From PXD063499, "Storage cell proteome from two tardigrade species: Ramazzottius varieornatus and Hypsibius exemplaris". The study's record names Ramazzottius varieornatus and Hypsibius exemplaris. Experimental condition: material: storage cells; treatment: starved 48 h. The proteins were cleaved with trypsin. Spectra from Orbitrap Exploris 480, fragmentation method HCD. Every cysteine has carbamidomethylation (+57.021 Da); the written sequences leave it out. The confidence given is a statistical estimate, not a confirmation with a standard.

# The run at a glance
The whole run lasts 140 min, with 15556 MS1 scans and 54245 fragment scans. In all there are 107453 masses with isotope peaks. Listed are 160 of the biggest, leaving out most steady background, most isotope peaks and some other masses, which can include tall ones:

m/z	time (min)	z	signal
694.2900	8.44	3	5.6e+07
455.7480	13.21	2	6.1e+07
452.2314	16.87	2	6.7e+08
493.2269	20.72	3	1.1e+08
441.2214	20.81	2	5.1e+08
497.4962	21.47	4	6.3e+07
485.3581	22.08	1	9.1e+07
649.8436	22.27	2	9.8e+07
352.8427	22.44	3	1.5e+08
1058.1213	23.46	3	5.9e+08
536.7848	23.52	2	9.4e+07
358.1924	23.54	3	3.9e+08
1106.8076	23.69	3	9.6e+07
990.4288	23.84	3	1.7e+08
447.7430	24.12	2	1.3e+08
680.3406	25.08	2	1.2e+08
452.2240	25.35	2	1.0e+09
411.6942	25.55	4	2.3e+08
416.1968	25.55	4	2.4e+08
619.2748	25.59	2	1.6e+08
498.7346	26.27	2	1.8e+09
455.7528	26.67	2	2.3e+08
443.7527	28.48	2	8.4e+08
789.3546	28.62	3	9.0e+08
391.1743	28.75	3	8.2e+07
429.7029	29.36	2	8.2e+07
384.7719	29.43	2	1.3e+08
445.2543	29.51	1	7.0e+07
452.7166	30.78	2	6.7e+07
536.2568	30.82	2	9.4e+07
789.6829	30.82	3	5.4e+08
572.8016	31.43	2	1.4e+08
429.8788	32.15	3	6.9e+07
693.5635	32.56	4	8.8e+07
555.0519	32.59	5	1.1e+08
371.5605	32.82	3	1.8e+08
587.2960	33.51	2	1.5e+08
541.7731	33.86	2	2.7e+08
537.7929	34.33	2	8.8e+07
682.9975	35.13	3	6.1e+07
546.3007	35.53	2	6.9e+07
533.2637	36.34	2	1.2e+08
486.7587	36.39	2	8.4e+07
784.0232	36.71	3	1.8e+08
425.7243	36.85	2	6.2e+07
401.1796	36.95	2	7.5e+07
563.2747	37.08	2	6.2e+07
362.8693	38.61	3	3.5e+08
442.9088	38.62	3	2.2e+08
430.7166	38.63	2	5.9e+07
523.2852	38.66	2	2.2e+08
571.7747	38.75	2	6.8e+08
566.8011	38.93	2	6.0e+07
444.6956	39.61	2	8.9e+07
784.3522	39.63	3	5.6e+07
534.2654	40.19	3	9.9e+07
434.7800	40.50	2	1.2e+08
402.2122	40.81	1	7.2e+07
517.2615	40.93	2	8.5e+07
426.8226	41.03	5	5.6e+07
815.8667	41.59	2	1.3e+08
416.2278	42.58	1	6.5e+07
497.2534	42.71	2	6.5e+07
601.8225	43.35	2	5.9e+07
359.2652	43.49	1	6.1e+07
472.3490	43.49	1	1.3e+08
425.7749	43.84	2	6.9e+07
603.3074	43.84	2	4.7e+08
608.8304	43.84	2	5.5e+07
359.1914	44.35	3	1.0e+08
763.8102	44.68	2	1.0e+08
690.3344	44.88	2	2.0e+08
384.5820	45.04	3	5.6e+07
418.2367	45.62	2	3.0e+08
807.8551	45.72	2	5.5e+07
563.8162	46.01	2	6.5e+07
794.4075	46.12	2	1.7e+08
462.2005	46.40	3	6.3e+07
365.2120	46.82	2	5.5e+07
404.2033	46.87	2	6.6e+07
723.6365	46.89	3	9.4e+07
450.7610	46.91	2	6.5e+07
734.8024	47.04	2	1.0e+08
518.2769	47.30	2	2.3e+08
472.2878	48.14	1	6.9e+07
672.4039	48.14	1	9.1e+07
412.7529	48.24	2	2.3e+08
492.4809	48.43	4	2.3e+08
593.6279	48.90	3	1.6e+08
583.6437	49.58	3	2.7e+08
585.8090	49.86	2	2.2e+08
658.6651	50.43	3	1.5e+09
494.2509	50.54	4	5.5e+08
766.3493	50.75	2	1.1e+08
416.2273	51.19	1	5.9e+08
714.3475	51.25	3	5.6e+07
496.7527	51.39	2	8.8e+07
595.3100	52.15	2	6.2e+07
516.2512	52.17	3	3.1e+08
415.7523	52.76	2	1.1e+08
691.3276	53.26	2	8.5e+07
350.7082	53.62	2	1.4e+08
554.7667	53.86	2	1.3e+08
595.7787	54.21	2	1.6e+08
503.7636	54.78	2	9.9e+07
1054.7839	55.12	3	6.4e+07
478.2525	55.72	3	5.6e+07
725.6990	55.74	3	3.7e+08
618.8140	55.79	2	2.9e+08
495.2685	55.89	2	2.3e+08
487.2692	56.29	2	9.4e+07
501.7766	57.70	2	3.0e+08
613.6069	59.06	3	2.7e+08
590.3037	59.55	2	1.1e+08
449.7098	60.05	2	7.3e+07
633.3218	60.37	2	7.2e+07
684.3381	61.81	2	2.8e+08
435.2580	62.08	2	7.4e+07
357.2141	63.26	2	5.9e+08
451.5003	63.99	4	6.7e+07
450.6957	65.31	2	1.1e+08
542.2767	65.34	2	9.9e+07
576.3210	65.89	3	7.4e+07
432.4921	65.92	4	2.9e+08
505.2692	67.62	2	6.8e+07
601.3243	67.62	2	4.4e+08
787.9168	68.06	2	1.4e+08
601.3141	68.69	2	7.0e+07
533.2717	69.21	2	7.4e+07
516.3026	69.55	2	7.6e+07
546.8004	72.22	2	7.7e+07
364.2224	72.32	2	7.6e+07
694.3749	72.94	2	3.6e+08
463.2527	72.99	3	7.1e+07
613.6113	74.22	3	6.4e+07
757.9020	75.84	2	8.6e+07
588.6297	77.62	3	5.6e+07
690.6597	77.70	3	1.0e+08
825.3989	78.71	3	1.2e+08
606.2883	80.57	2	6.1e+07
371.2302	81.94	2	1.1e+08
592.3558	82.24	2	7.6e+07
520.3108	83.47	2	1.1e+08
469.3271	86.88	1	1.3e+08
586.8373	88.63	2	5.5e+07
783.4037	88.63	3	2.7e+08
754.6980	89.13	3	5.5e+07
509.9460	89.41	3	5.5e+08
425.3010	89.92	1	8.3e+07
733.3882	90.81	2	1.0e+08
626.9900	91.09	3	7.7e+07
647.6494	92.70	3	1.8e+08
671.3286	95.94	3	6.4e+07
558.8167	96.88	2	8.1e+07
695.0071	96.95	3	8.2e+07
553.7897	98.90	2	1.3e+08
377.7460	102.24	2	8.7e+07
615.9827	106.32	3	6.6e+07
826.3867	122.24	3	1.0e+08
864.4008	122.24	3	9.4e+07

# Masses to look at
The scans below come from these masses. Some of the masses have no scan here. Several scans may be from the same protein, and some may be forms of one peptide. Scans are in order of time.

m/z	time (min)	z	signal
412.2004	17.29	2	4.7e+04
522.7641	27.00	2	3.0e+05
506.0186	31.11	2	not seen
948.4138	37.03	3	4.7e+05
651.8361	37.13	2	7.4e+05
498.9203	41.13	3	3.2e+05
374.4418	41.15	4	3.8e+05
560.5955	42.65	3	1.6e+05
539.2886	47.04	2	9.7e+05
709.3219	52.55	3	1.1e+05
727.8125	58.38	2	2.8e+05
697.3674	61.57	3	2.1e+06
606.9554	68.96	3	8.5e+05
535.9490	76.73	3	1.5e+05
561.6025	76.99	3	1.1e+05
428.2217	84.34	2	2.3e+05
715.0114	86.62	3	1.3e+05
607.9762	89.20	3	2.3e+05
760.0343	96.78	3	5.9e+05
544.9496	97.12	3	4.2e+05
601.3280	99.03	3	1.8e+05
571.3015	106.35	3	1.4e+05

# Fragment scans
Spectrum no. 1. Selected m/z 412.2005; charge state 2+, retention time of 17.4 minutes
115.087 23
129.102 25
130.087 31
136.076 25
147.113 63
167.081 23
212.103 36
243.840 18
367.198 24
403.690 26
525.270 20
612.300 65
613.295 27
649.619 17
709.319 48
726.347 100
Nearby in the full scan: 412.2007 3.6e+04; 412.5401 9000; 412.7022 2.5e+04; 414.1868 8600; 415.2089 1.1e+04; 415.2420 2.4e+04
Peak assignments: 129.102: y1-H2O; 130.087: y1-NH3; 136.076: imm Y; 147.113: y1; 212.103: b2; 367.198: y3; 403.690: precursor-NH3^2; 525.270: y5; 612.300: y6; 709.319: y7-NH3; 726.347: y7
Leading candidate: PNSGTGYK
Est. probability: 0.99
Runners-up: none in contention

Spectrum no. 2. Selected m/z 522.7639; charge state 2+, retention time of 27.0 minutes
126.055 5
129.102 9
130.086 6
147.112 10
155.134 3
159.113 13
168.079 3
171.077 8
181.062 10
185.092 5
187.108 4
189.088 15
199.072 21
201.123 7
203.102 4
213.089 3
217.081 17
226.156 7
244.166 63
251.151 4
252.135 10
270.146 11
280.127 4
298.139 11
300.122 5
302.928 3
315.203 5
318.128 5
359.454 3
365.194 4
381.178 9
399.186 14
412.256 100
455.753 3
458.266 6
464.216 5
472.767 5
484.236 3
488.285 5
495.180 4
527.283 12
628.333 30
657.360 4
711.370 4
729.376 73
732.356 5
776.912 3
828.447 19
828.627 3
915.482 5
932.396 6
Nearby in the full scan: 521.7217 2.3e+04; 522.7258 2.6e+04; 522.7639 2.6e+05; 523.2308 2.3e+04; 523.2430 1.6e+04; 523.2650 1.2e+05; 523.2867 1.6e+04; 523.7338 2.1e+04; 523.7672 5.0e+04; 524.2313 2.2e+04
Peak assignments: 129.102: y1-H2O; 130.086: y1-NH3; 147.112: y1; 159.113: internal-SV-CO; 185.092: internal-DP-CO; 187.108: internal-SV; 189.088: a2; 199.072: b2-H2O; 201.123: internal-VT; 203.102: internal-TT; 213.089: internal-DP; 217.081: b2; 226.156: y2-H2O; 244.166: y2; 298.139: b3-H2O; 300.122: internal-TTD-H2O; 315.203: y3; 318.128: internal-TTD; 365.194: y7^2; 381.178: internal-DPAP; 399.186: b4-H2O; 412.256: y4; 527.283: y5; 628.333: y6; 711.370: y7-H2O; 729.376: y7; 828.447: y8; 915.482: y9
Leading candidate: ESVTTDPAPK
Est. probability: 0.99
Runners-up: none in contention

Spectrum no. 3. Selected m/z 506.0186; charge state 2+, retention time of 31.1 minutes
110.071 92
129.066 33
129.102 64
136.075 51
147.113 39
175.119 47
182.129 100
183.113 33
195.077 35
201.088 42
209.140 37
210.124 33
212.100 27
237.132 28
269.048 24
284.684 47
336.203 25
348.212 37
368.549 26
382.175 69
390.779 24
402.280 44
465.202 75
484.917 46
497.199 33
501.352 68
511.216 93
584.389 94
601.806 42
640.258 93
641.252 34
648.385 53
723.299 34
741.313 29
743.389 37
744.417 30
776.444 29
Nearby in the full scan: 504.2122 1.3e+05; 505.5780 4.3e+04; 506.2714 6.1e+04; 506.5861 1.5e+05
Peak assignments: -
Leading candidate: unassigned

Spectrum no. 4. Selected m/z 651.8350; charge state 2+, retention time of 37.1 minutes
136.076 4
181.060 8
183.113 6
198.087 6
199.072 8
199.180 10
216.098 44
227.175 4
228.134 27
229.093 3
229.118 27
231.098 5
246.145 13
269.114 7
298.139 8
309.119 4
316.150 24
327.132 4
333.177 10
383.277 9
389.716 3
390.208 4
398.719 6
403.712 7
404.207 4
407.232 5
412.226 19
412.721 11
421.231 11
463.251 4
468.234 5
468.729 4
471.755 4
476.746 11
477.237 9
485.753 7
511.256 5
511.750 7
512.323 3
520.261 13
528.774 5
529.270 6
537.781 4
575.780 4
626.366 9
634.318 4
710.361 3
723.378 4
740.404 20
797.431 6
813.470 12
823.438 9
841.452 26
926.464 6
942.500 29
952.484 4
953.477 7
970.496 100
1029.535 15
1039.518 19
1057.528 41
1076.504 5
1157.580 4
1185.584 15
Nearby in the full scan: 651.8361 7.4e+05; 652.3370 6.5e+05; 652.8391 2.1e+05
Peak assignments: 198.087: internal-NT-H2O; 199.180: a2; 216.098: internal-NT; 227.175: b2; 228.134: y2-H2O; 229.093: internal-NN; 229.118: y2-NH3; 231.098: internal-TE; 246.145: y2; 316.150: y3-NH3; 333.177: y3; 383.277: b3; 412.226: b7-H2O^2; 412.721: b7-NH3^2; 421.231: b7^2; 476.746: b8-H2O^2; 477.237: b8-NH3^2; 485.753: b8^2; 512.323: b4; 520.261: b9-H2O^2; 529.270: b9^2; 626.366: b5; 723.378: b6-NH3; 740.404: b6; 823.438: b7-H2O; 841.452: b7; 942.500: a8; 952.484: b8-H2O; 953.477: b8-NH3; 970.496: b8; 1029.535: a9; 1039.518: b9-H2O; 1057.528: b9; 1076.504: y9; 1185.584: b10
Leading candidate: LLRENNTESQV
Est. probability: 0.99
Runners-up: none in contention

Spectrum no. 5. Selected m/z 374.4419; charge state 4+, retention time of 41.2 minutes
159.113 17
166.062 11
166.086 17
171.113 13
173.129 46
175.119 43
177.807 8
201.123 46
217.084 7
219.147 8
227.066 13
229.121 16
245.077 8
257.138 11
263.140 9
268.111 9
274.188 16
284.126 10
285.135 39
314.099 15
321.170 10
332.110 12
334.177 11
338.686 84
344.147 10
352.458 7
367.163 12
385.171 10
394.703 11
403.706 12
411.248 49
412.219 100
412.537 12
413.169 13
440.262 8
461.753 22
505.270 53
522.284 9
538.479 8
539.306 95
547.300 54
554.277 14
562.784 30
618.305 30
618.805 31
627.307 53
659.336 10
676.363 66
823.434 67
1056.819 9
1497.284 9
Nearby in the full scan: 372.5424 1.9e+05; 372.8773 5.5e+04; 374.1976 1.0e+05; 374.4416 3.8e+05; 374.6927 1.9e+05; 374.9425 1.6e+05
Peak assignments: 171.113: internal-AV; 175.119: y1; 201.123: internal-VE-CO; 217.084: internal-ED-CO; 227.066: internal-ED-H2O; 229.121: internal-VE; 245.077: internal-ED; 257.138: internal-FH-CO; 274.188: y2; 285.135: internal-FH; 314.099: internal-EDS-H2O; 332.110: internal-EDS; 334.177: internal-SVF; 338.686: y5^2; 344.147: internal-VED; 403.706: y6-NH3^2; 411.248: y3; 412.219: y6^2; 461.753: y7^2; 505.270: y8^2; 522.284: y4-NH3; 539.306: y4; 554.277: y9-NH3^2; 562.784: y9^2; 618.305: y10-H2O^2; 618.805: y10-H2O^2 13C; 627.307: y10^2; 659.336: y5-NH3; 676.363: y5; 823.434: y6
Leading candidate: AAVEDSVFHQHVR
Est. probability: 0.99
Runners-up: none in contention

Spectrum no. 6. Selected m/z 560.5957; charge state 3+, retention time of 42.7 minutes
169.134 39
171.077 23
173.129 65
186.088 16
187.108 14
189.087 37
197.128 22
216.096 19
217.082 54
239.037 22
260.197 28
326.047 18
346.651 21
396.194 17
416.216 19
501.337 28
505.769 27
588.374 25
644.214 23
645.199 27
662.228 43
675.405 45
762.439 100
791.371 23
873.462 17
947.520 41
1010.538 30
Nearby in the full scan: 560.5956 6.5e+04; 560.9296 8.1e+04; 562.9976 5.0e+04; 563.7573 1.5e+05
Peak assignments: 186.088: internal-NA; 189.087: a2; 216.096: internal-QS; 217.082: b2; 260.197: y2; 501.337: y5; 588.374: y6; 644.214: b6-H2O; 645.199: b6-NH3; 662.228: b6; 675.405: y7; 762.439: y8; 873.462: y9-NH3; 947.520: y10
Leading candidate: TDTDDNAGQSSSGALIK
Est. probability: 0.99
Runners-up: none in contention

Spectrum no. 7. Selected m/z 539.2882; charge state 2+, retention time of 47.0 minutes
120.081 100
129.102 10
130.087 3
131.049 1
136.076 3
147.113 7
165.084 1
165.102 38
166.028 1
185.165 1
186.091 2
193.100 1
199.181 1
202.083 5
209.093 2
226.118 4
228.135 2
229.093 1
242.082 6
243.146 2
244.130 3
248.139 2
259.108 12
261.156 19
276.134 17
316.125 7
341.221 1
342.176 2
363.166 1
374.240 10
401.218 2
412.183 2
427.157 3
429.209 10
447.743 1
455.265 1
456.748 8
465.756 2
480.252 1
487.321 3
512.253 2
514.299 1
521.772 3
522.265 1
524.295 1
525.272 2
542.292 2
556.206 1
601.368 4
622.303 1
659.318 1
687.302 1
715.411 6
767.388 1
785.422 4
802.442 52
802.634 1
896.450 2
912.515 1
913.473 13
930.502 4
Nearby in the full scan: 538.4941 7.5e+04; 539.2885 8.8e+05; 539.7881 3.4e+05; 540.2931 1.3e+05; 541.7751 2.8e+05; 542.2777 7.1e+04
Peak assignments: 120.081: imm F; 129.102: y1-H2O; 130.087: y1-NH3; 147.113: y1; 202.083: internal-SN; 228.135: internal-NL; 229.093: internal-NN; 243.146: y2-H2O; 244.130: y2-NH3; 248.139: a2; 259.108: b2-NH3; 261.156: y2; 276.134: b2; 316.125: internal-SNN; 341.221: internal-NLL; 342.176: internal-NNL; 363.166: b3; 374.240: y3; 429.209: internal-SNNL; 455.265: internal-NNLL; 456.748: y8-H2O^2; 465.756: y8^2; 487.321: y4; 601.368: y5; 715.411: y6; 785.422: y7-NH3; 802.442: y7; 913.473: y8-NH3; 930.502: y8
Leading candidate: FQSNNLLNK
Est. probability: 0.99
Runners-up: none in contention

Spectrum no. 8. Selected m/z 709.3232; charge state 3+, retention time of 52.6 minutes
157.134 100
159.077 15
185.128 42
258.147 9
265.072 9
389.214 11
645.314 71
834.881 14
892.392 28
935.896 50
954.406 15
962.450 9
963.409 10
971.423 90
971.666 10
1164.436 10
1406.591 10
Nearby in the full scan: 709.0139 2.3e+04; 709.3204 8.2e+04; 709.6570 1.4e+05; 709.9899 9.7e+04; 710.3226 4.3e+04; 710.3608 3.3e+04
Peak assignments: 157.134: a2; 159.077: internal-AS; 185.128: b2; 258.147: y2-NH3; 389.214: y3; 834.881: y14^2; 892.392: y15^2; 935.896: y16^2; 971.423: y17^2
Leading candidate: ALASDNFGREDGDNQFNQK
Est. probability: 0.90
Runners-up: none in contention

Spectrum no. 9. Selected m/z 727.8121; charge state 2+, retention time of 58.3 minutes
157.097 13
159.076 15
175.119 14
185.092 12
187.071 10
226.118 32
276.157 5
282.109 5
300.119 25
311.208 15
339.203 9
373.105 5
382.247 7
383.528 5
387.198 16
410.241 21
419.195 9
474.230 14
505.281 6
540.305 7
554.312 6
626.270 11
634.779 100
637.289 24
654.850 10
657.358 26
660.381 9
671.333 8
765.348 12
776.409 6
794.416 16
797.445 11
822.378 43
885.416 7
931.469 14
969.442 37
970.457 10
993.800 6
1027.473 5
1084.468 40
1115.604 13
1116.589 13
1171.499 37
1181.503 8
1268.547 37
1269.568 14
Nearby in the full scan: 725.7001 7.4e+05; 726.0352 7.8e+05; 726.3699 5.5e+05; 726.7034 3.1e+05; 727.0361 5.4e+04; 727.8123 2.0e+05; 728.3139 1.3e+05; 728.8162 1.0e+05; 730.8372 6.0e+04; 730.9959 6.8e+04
Peak assignments: 157.097: internal-PS-CO; 159.076: a2; 175.119: y1; 185.092: internal-PS; 187.071: b2; 282.109: internal-PSD-H2O; 300.119: internal-PSD; 387.198: y3; 474.230: y4; 626.270: y11-NH3^2; 634.779: y11^2; 637.289: y5; 765.348: y6; 822.378: y7; 969.442: y8; 1084.468: y9; 1171.499: y10; 1268.547: y11
Leading candidate: GEPSDFGQYSPDR
Est. probability: 0.99
Runners-up: none in contention

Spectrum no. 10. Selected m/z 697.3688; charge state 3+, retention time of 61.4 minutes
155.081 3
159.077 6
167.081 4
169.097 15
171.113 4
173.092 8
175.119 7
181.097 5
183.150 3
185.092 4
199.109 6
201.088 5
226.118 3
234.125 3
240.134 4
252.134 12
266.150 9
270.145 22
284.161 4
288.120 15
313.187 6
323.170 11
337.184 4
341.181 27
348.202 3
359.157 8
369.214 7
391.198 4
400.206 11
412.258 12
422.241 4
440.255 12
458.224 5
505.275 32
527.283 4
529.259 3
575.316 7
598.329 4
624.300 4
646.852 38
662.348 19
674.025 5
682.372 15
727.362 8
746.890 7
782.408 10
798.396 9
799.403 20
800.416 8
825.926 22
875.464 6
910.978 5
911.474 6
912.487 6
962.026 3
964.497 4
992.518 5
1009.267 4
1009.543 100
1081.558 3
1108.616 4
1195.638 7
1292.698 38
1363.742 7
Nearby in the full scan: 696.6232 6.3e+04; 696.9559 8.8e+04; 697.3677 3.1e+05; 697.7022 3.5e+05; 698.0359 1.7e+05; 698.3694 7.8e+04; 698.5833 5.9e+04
Peak assignments: 155.081: internal-TA-H2O; 159.077: internal-SA; 167.081: internal-PS-H2O; 169.097: b2; 171.113: internal-AV; 173.092: internal-TA; 175.119: y1; 181.097: internal-PT-H2O; 185.092: internal-PS; 199.109: internal-PT; 201.088: internal-AE; 252.134: b3-H2O; 266.150: internal-PSV-H2O; 270.145: b3; 284.161: internal-PSV; 288.120: internal-SAE; 313.187: a4; 323.170: b4-H2O; 341.181: b4; 348.202: internal-PLH; 359.157: internal-SAEA; 369.214: internal-PTAV; 391.198: y7-H2O^2; 400.206: y7^2; 412.258: a5; 422.241: b5-H2O; 440.255: b5; 505.275: y9^2; 527.283: b6; 575.316: y5; 598.329: b7; 646.852: y12^2; 662.348: y6; 682.372: y13^2; 727.362: b8; 746.890: y14^2; 782.408: y15^2; 798.396: b9; 799.403: y7; 825.926: y16^2; 875.464: y17^2; 910.978: y18^2; 911.474: y18^2 13C; 912.487: y8; 992.518: y9-NH3; 1009.543: y9; 1081.558: b12; 1108.616: y10; 1195.638: y11; 1292.698: y12; 1363.742: y13
Leading candidate: APTAVSAEAPSVPLHSGTLER
Est. probability: 0.99
Runners-up: none in contention

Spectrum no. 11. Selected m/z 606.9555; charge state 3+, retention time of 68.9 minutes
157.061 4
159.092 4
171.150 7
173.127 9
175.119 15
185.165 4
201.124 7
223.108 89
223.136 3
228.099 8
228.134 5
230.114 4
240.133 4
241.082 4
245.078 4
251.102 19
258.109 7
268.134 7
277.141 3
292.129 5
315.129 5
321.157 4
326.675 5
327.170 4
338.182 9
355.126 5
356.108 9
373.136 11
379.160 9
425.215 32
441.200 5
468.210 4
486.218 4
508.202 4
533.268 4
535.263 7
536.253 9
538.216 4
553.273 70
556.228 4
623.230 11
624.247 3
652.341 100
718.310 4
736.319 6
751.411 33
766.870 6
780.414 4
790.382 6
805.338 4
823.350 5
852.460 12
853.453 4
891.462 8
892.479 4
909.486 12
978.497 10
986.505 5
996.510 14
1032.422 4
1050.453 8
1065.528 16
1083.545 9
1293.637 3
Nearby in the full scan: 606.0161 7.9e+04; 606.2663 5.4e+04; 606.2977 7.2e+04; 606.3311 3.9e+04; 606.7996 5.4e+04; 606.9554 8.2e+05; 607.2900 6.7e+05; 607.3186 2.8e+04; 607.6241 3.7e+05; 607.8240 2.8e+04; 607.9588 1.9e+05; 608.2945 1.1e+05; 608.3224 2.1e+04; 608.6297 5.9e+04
Peak assignments: 173.127: internal-LS-CO; 175.119: y1; 201.124: internal-LS; 223.108: a2; 228.134: internal-VQ; 230.114: internal-QE-CO; 245.078: internal-ED; 251.102: b2; 258.109: internal-QE; 268.134: y4-H2O^2; 277.141: y4^2; 292.129: internal-YQ; 321.157: y2-NH3; 326.675: y5^2; 338.182: y2; 355.126: internal-QED-H2O; 373.136: internal-QED; 379.160: b3; 425.215: y3; 486.218: internal-QEDL; 508.202: b4; 533.268: y10-H2O^2; 535.263: y4-H2O; 536.253: y4-NH3; 553.273: y4; 623.230: b5; 652.341: y5; 718.310: b6-H2O; 736.319: b6; 751.411: y6; 805.338: b7-H2O; 823.350: b7; 852.460: y7; 891.462: y8-H2O; 909.486: y8; 978.497: y9-H2O; 996.510: y9; 1065.528: y10-H2O; 1083.545: y10; 1293.637: y12-H2O
Leading candidate: SYQEDLSSGTVVQSYR
Est. probability: 0.99
Runners-up: none in contention

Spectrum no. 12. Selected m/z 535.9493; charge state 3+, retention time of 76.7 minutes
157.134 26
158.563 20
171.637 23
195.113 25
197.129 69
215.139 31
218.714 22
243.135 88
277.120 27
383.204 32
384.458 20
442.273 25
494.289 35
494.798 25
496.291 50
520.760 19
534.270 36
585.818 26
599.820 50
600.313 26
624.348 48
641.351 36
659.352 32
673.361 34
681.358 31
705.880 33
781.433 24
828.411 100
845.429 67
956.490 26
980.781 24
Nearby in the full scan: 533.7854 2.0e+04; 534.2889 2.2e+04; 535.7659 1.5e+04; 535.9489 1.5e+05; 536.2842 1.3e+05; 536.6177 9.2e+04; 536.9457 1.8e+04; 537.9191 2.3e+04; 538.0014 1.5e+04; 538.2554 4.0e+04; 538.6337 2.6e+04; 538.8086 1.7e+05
Peak assignments: 243.135: y2-H2O; 277.120: internal-EF; 383.204: b3; 496.291: b4; 599.820: b10^2; 624.348: b5; 673.361: b11^2; 681.358: b6; 828.411: b7; 956.490: b8
Leading candidate: RPELQGM[Oxidation]KLEFEI
Est. probability: 0.95
Runners-up: none in contention

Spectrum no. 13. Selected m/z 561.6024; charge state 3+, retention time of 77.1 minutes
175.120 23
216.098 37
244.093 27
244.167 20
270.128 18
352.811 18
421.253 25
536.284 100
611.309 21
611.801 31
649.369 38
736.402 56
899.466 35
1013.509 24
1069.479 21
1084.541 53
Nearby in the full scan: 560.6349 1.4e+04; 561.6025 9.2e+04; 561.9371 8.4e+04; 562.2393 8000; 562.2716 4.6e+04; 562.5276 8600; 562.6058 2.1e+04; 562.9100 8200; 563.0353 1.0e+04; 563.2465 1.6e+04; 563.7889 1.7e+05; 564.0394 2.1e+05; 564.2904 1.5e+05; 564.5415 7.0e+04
Peak assignments: 175.120: y1; 216.098: a2; 244.093: b2; 421.253: y3; 536.284: y4; 611.309: y10^2; 649.369: y5; 736.402: y6; 899.466: y7; 1013.509: y8; 1084.541: y9
Leading candidate: NEFAHANYSLDFVR
Est. probability: 0.99
Runners-up: none in contention

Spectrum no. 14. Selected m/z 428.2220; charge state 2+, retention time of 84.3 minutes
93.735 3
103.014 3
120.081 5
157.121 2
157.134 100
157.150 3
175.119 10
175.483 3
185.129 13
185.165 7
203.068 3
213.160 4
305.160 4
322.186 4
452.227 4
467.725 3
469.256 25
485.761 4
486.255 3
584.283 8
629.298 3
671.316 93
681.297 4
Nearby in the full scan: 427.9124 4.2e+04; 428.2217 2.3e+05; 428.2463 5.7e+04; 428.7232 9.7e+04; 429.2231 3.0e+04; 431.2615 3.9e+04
Peak assignments: 120.081: imm F; 157.134: a2; 175.119: y1; 185.129: b2; 203.068: internal-SD; 305.160: y2-NH3; 322.186: y2; 452.227: y3-NH3; 469.256: y3; 584.283: y4; 671.316: y5
Leading candidate: AISDFFR
Est. probability: 0.90
Runners-up: none in contention

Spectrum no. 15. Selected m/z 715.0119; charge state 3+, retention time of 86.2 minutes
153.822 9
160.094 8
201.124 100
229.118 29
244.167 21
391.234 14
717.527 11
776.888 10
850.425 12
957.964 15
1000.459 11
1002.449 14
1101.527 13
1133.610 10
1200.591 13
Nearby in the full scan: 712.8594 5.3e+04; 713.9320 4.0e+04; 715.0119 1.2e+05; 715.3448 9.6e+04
Peak assignments: 201.124: a2; 229.118: b2; 244.167: y2; 391.234: y3; 776.888: y13-NH3^2; 957.964: y16^2; 1002.449: y8; 1101.527: y9; 1200.591: y10
Leading candidate: DLTDEQIQVVHEETDFPK
Est. probability: 0.90
Runners-up: none in contention

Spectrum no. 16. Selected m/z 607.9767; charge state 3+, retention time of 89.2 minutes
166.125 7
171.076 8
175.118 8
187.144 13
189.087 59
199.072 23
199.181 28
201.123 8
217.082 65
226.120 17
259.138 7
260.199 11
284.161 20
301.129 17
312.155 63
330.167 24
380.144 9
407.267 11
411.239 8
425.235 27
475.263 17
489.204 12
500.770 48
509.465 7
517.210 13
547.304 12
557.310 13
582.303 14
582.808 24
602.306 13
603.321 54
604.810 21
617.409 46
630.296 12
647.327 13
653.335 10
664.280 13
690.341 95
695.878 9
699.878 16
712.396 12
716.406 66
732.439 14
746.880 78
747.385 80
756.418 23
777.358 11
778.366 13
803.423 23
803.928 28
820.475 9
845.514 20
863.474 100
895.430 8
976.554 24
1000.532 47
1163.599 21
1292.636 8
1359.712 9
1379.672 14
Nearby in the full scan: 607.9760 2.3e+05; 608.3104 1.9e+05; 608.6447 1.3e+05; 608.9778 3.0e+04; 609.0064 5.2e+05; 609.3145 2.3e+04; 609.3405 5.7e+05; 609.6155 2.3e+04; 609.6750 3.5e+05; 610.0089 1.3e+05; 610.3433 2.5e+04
Peak assignments: 175.118: y1; 189.087: a2; 199.072: b2-H2O; 201.123: internal-IS; 217.082: b2; 259.138: y2-NH3; 301.129: internal-YH; 312.155: b3-H2O; 330.167: b3; 380.144: internal-SEY; 425.235: b4-H2O; 475.263: y4; 500.770: y8^2; 582.303: y9^2; 602.306: precursor-NH3^3; 603.321: y5; 690.341: y11^2; 716.406: y6; 746.880: y12^2; 747.385: y12^2 13C; 803.423: y13^2; 803.928: y13^2 13C; 863.474: y7; 1000.532: y8; 1163.599: y9; 1292.636: y10; 1379.672: y11
Leading candidate: DTIISEYHFLQAQTR
Est. probability: 0.99
Runners-up: none in contention

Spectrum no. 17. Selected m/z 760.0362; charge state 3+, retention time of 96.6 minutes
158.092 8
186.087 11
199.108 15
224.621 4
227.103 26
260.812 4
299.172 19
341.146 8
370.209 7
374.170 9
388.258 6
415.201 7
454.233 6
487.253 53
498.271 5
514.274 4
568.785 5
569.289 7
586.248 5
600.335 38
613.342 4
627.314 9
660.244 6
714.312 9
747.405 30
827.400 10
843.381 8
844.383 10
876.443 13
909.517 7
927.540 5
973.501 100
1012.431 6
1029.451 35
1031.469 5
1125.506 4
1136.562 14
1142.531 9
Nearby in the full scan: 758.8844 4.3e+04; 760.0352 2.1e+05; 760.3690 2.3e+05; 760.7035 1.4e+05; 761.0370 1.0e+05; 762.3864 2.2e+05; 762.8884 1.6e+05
Peak assignments: 158.092: a2; 186.087: b2; 199.108: internal-PE-CO; 227.103: internal-PE; 299.172: b3; 341.146: internal-PDQ; 370.209: b4; 374.170: internal-PEF; 388.258: y3; 454.233: internal-PDQI; 487.253: y8^2; 498.271: b5; 568.785: y9^2; 586.248: internal-PEFPD; 600.335: y5; 627.314: b6; 714.312: internal-PEFPDQ; 747.405: y6; 843.381: b8; 876.443: y7; 973.501: y8; 1012.431: b10-NH3; 1029.451: b10; 1125.506: b11-NH3; 1136.562: y9; 1142.531: b11
Leading candidate: NALAQESEADLYPEFPDQIK
Est. probability: 0.99
Runners-up: none in contention

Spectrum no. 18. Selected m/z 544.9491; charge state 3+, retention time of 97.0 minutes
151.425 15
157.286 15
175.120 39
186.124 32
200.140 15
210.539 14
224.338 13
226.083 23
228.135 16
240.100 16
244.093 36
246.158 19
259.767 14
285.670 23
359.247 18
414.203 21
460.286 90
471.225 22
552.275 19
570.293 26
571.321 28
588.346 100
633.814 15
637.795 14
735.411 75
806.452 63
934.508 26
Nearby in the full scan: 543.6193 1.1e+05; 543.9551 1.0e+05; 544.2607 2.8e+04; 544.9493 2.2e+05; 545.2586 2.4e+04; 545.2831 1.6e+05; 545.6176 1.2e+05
Peak assignments: 175.120: y1; 200.140: internal-NI-CO; 226.083: b2-H2O; 228.135: internal-NI; 244.093: b2; 246.158: y2; 285.670: y5-H2O^2; 359.247: y3; 460.286: y4; 471.225: b4; 552.275: b5-H2O; 570.293: b5; 571.321: y5-NH3; 588.346: y5; 735.411: y6; 806.452: y7; 934.508: y8
Leading candidate: ENINVEQAFQTIAR
Est. probability: 0.99
Runners-up: none in contention

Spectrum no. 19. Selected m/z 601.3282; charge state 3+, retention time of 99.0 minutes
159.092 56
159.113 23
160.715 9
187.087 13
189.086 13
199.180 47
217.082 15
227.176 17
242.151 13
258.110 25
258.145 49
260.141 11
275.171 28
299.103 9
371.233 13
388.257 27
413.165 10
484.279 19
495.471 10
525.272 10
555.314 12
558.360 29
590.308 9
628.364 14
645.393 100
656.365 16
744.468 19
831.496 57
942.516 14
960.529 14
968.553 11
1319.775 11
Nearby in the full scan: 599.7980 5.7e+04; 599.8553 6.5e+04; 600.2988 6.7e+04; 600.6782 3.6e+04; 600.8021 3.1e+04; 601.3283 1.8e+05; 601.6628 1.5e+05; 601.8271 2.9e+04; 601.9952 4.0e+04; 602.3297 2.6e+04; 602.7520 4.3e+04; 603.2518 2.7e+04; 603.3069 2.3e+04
Peak assignments: 159.092: imm W; 189.086: internal-ES-CO; 199.180: a2; 217.082: internal-ES; 227.176: b2; 242.151: internal-IQ; 258.110: internal-QE; 258.145: y2-NH3; 275.171: y2; 371.233: y3-NH3; 388.257: y3; 484.279: b4; 555.314: b5; 558.360: y5; 628.364: y6-NH3; 645.393: y6; 656.365: b6; 744.468: y7; 831.496: y8; 942.516: y9-H2O; 960.529: y9
Leading candidate: LIQEATWESVSGIIQK
Est. probability: 0.99
Runners-up: none in contention

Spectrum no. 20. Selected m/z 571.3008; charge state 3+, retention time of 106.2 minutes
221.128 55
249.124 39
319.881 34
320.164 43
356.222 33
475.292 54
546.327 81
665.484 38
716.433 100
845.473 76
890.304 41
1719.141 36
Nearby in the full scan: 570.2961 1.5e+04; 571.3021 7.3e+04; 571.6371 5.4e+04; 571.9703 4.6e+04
Peak assignments: 221.128: a2; 249.124: b2; 320.164: b3; 475.292: y5; 546.327: y6; 716.433: y8; 845.473: y9
Leading candidate: TFAVYDGIEGLAAGSIK
Est. probability: 0.90
Runners-up: none in contention

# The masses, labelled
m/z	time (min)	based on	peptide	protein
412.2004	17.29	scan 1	PNSGTGYK	SEA domain-containing protein (A0A1D1V2J2)
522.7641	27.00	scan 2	ESVTTDPAPK	ATP-dependent 6-phosphofructokinase (A0A1D1VWQ7)
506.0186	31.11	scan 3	unknown	-
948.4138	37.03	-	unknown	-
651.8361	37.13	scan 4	LLRENNTESQV	SEA domain-containing protein (A0A1D1V2J2)
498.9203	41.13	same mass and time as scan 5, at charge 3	AAVEDSVFHQHVR	FAD dependent oxidoreductase domain-containing protein (A0A1D1V3M6)
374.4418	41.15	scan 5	AAVEDSVFHQHVR	FAD dependent oxidoreductase domain-containing protein (A0A1D1V3M6)
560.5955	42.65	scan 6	TDTDDNAGQSSSGALIK	Peptidase S1 domain-containing protein (A0A1D1UWT0)
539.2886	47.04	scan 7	FQSNNLLNK	Sulfotransferase domain-containing protein (A0A1D1UNU9)
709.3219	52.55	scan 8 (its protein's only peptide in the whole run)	ALASDNFGREDGDNQFNQK	Cytosolic Fe-S cluster assembly factor NUBP1 homolog (A0A1D1W1F4) (rests on one peptide)
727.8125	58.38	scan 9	GEPSDFGQYSPDR	SEA domain-containing protein (A0A1D1V2J2)
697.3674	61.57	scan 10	APTAVSAEAPSVPLHSGTLER	SEA domain-containing protein (A0A1D1V2J2)
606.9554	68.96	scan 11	SYQEDLSSGTVVQSYR	SEA domain-containing protein (A0A1D1V2J2)
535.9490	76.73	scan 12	RPELQGM[Oxidation]KLEFEI	Sulfotransferase domain-containing protein (A0A1D1UNU9)
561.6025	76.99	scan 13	NEFAHANYSLDFVR	ATP-dependent 6-phosphofructokinase (A0A1D1VWQ7)
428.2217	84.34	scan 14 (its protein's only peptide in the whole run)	AISDFFR	Uncharacterized protein (A0A1D1V3R7) (rests on one peptide)
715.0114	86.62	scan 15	DLTDEQIQVVHEETDFPK	Sulfotransferase domain-containing protein (A0A1D1UNU9)
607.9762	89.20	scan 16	DTIISEYHFLQAQTR	Sulfotransferase domain-containing protein (A0A1D1UNU9)
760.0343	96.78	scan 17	NALAQESEADLYPEFPDQIK	Uncharacterized protein (A0A1D1UYJ2)
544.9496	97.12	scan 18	ENINVEQAFQTIAR	Uncharacterized protein (A0A1D1UYJ2)
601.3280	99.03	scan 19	LIQEATWESVSGIIQK	ATP-dependent 6-phosphofructokinase (A0A1D1VWQ7)
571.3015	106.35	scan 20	TFAVYDGIEGLAAGSIK	ATP-dependent 6-phosphofructokinase (A0A1D1VWQ7)

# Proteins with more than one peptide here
- Scans 1, 4, 9, 10 and 11: 5 peptides of SEA domain-containing protein (RvY_07476-1, A0A1D1V2J2). These scans cover residues 363-378, 422-429, 474-494, 560-572 and 584-594 of its 594 residues.
- Scans 2, 13, 19 and 20: 4 peptides of ATP-dependent 6-phosphofructokinase (RvY_15952-1, A0A1D1VWQ7). These scans cover residues 25-34, 106-121, 478-494 and 673-686 of its 819 residues.
- Scans 7, 12, 15 and 16: 4 peptides of Sulfotransferase domain-containing protein (RvY_03647-1, A0A1D1UNU9). These scans cover residues 167-181, 248-274 and 321-333 of its 333 residues.
- Scans 17 and 18: 2 peptides of Uncharacterized protein (RvY_05401, A0A1D1UYJ2). These scans cover residues 158-191 of its 204 residues.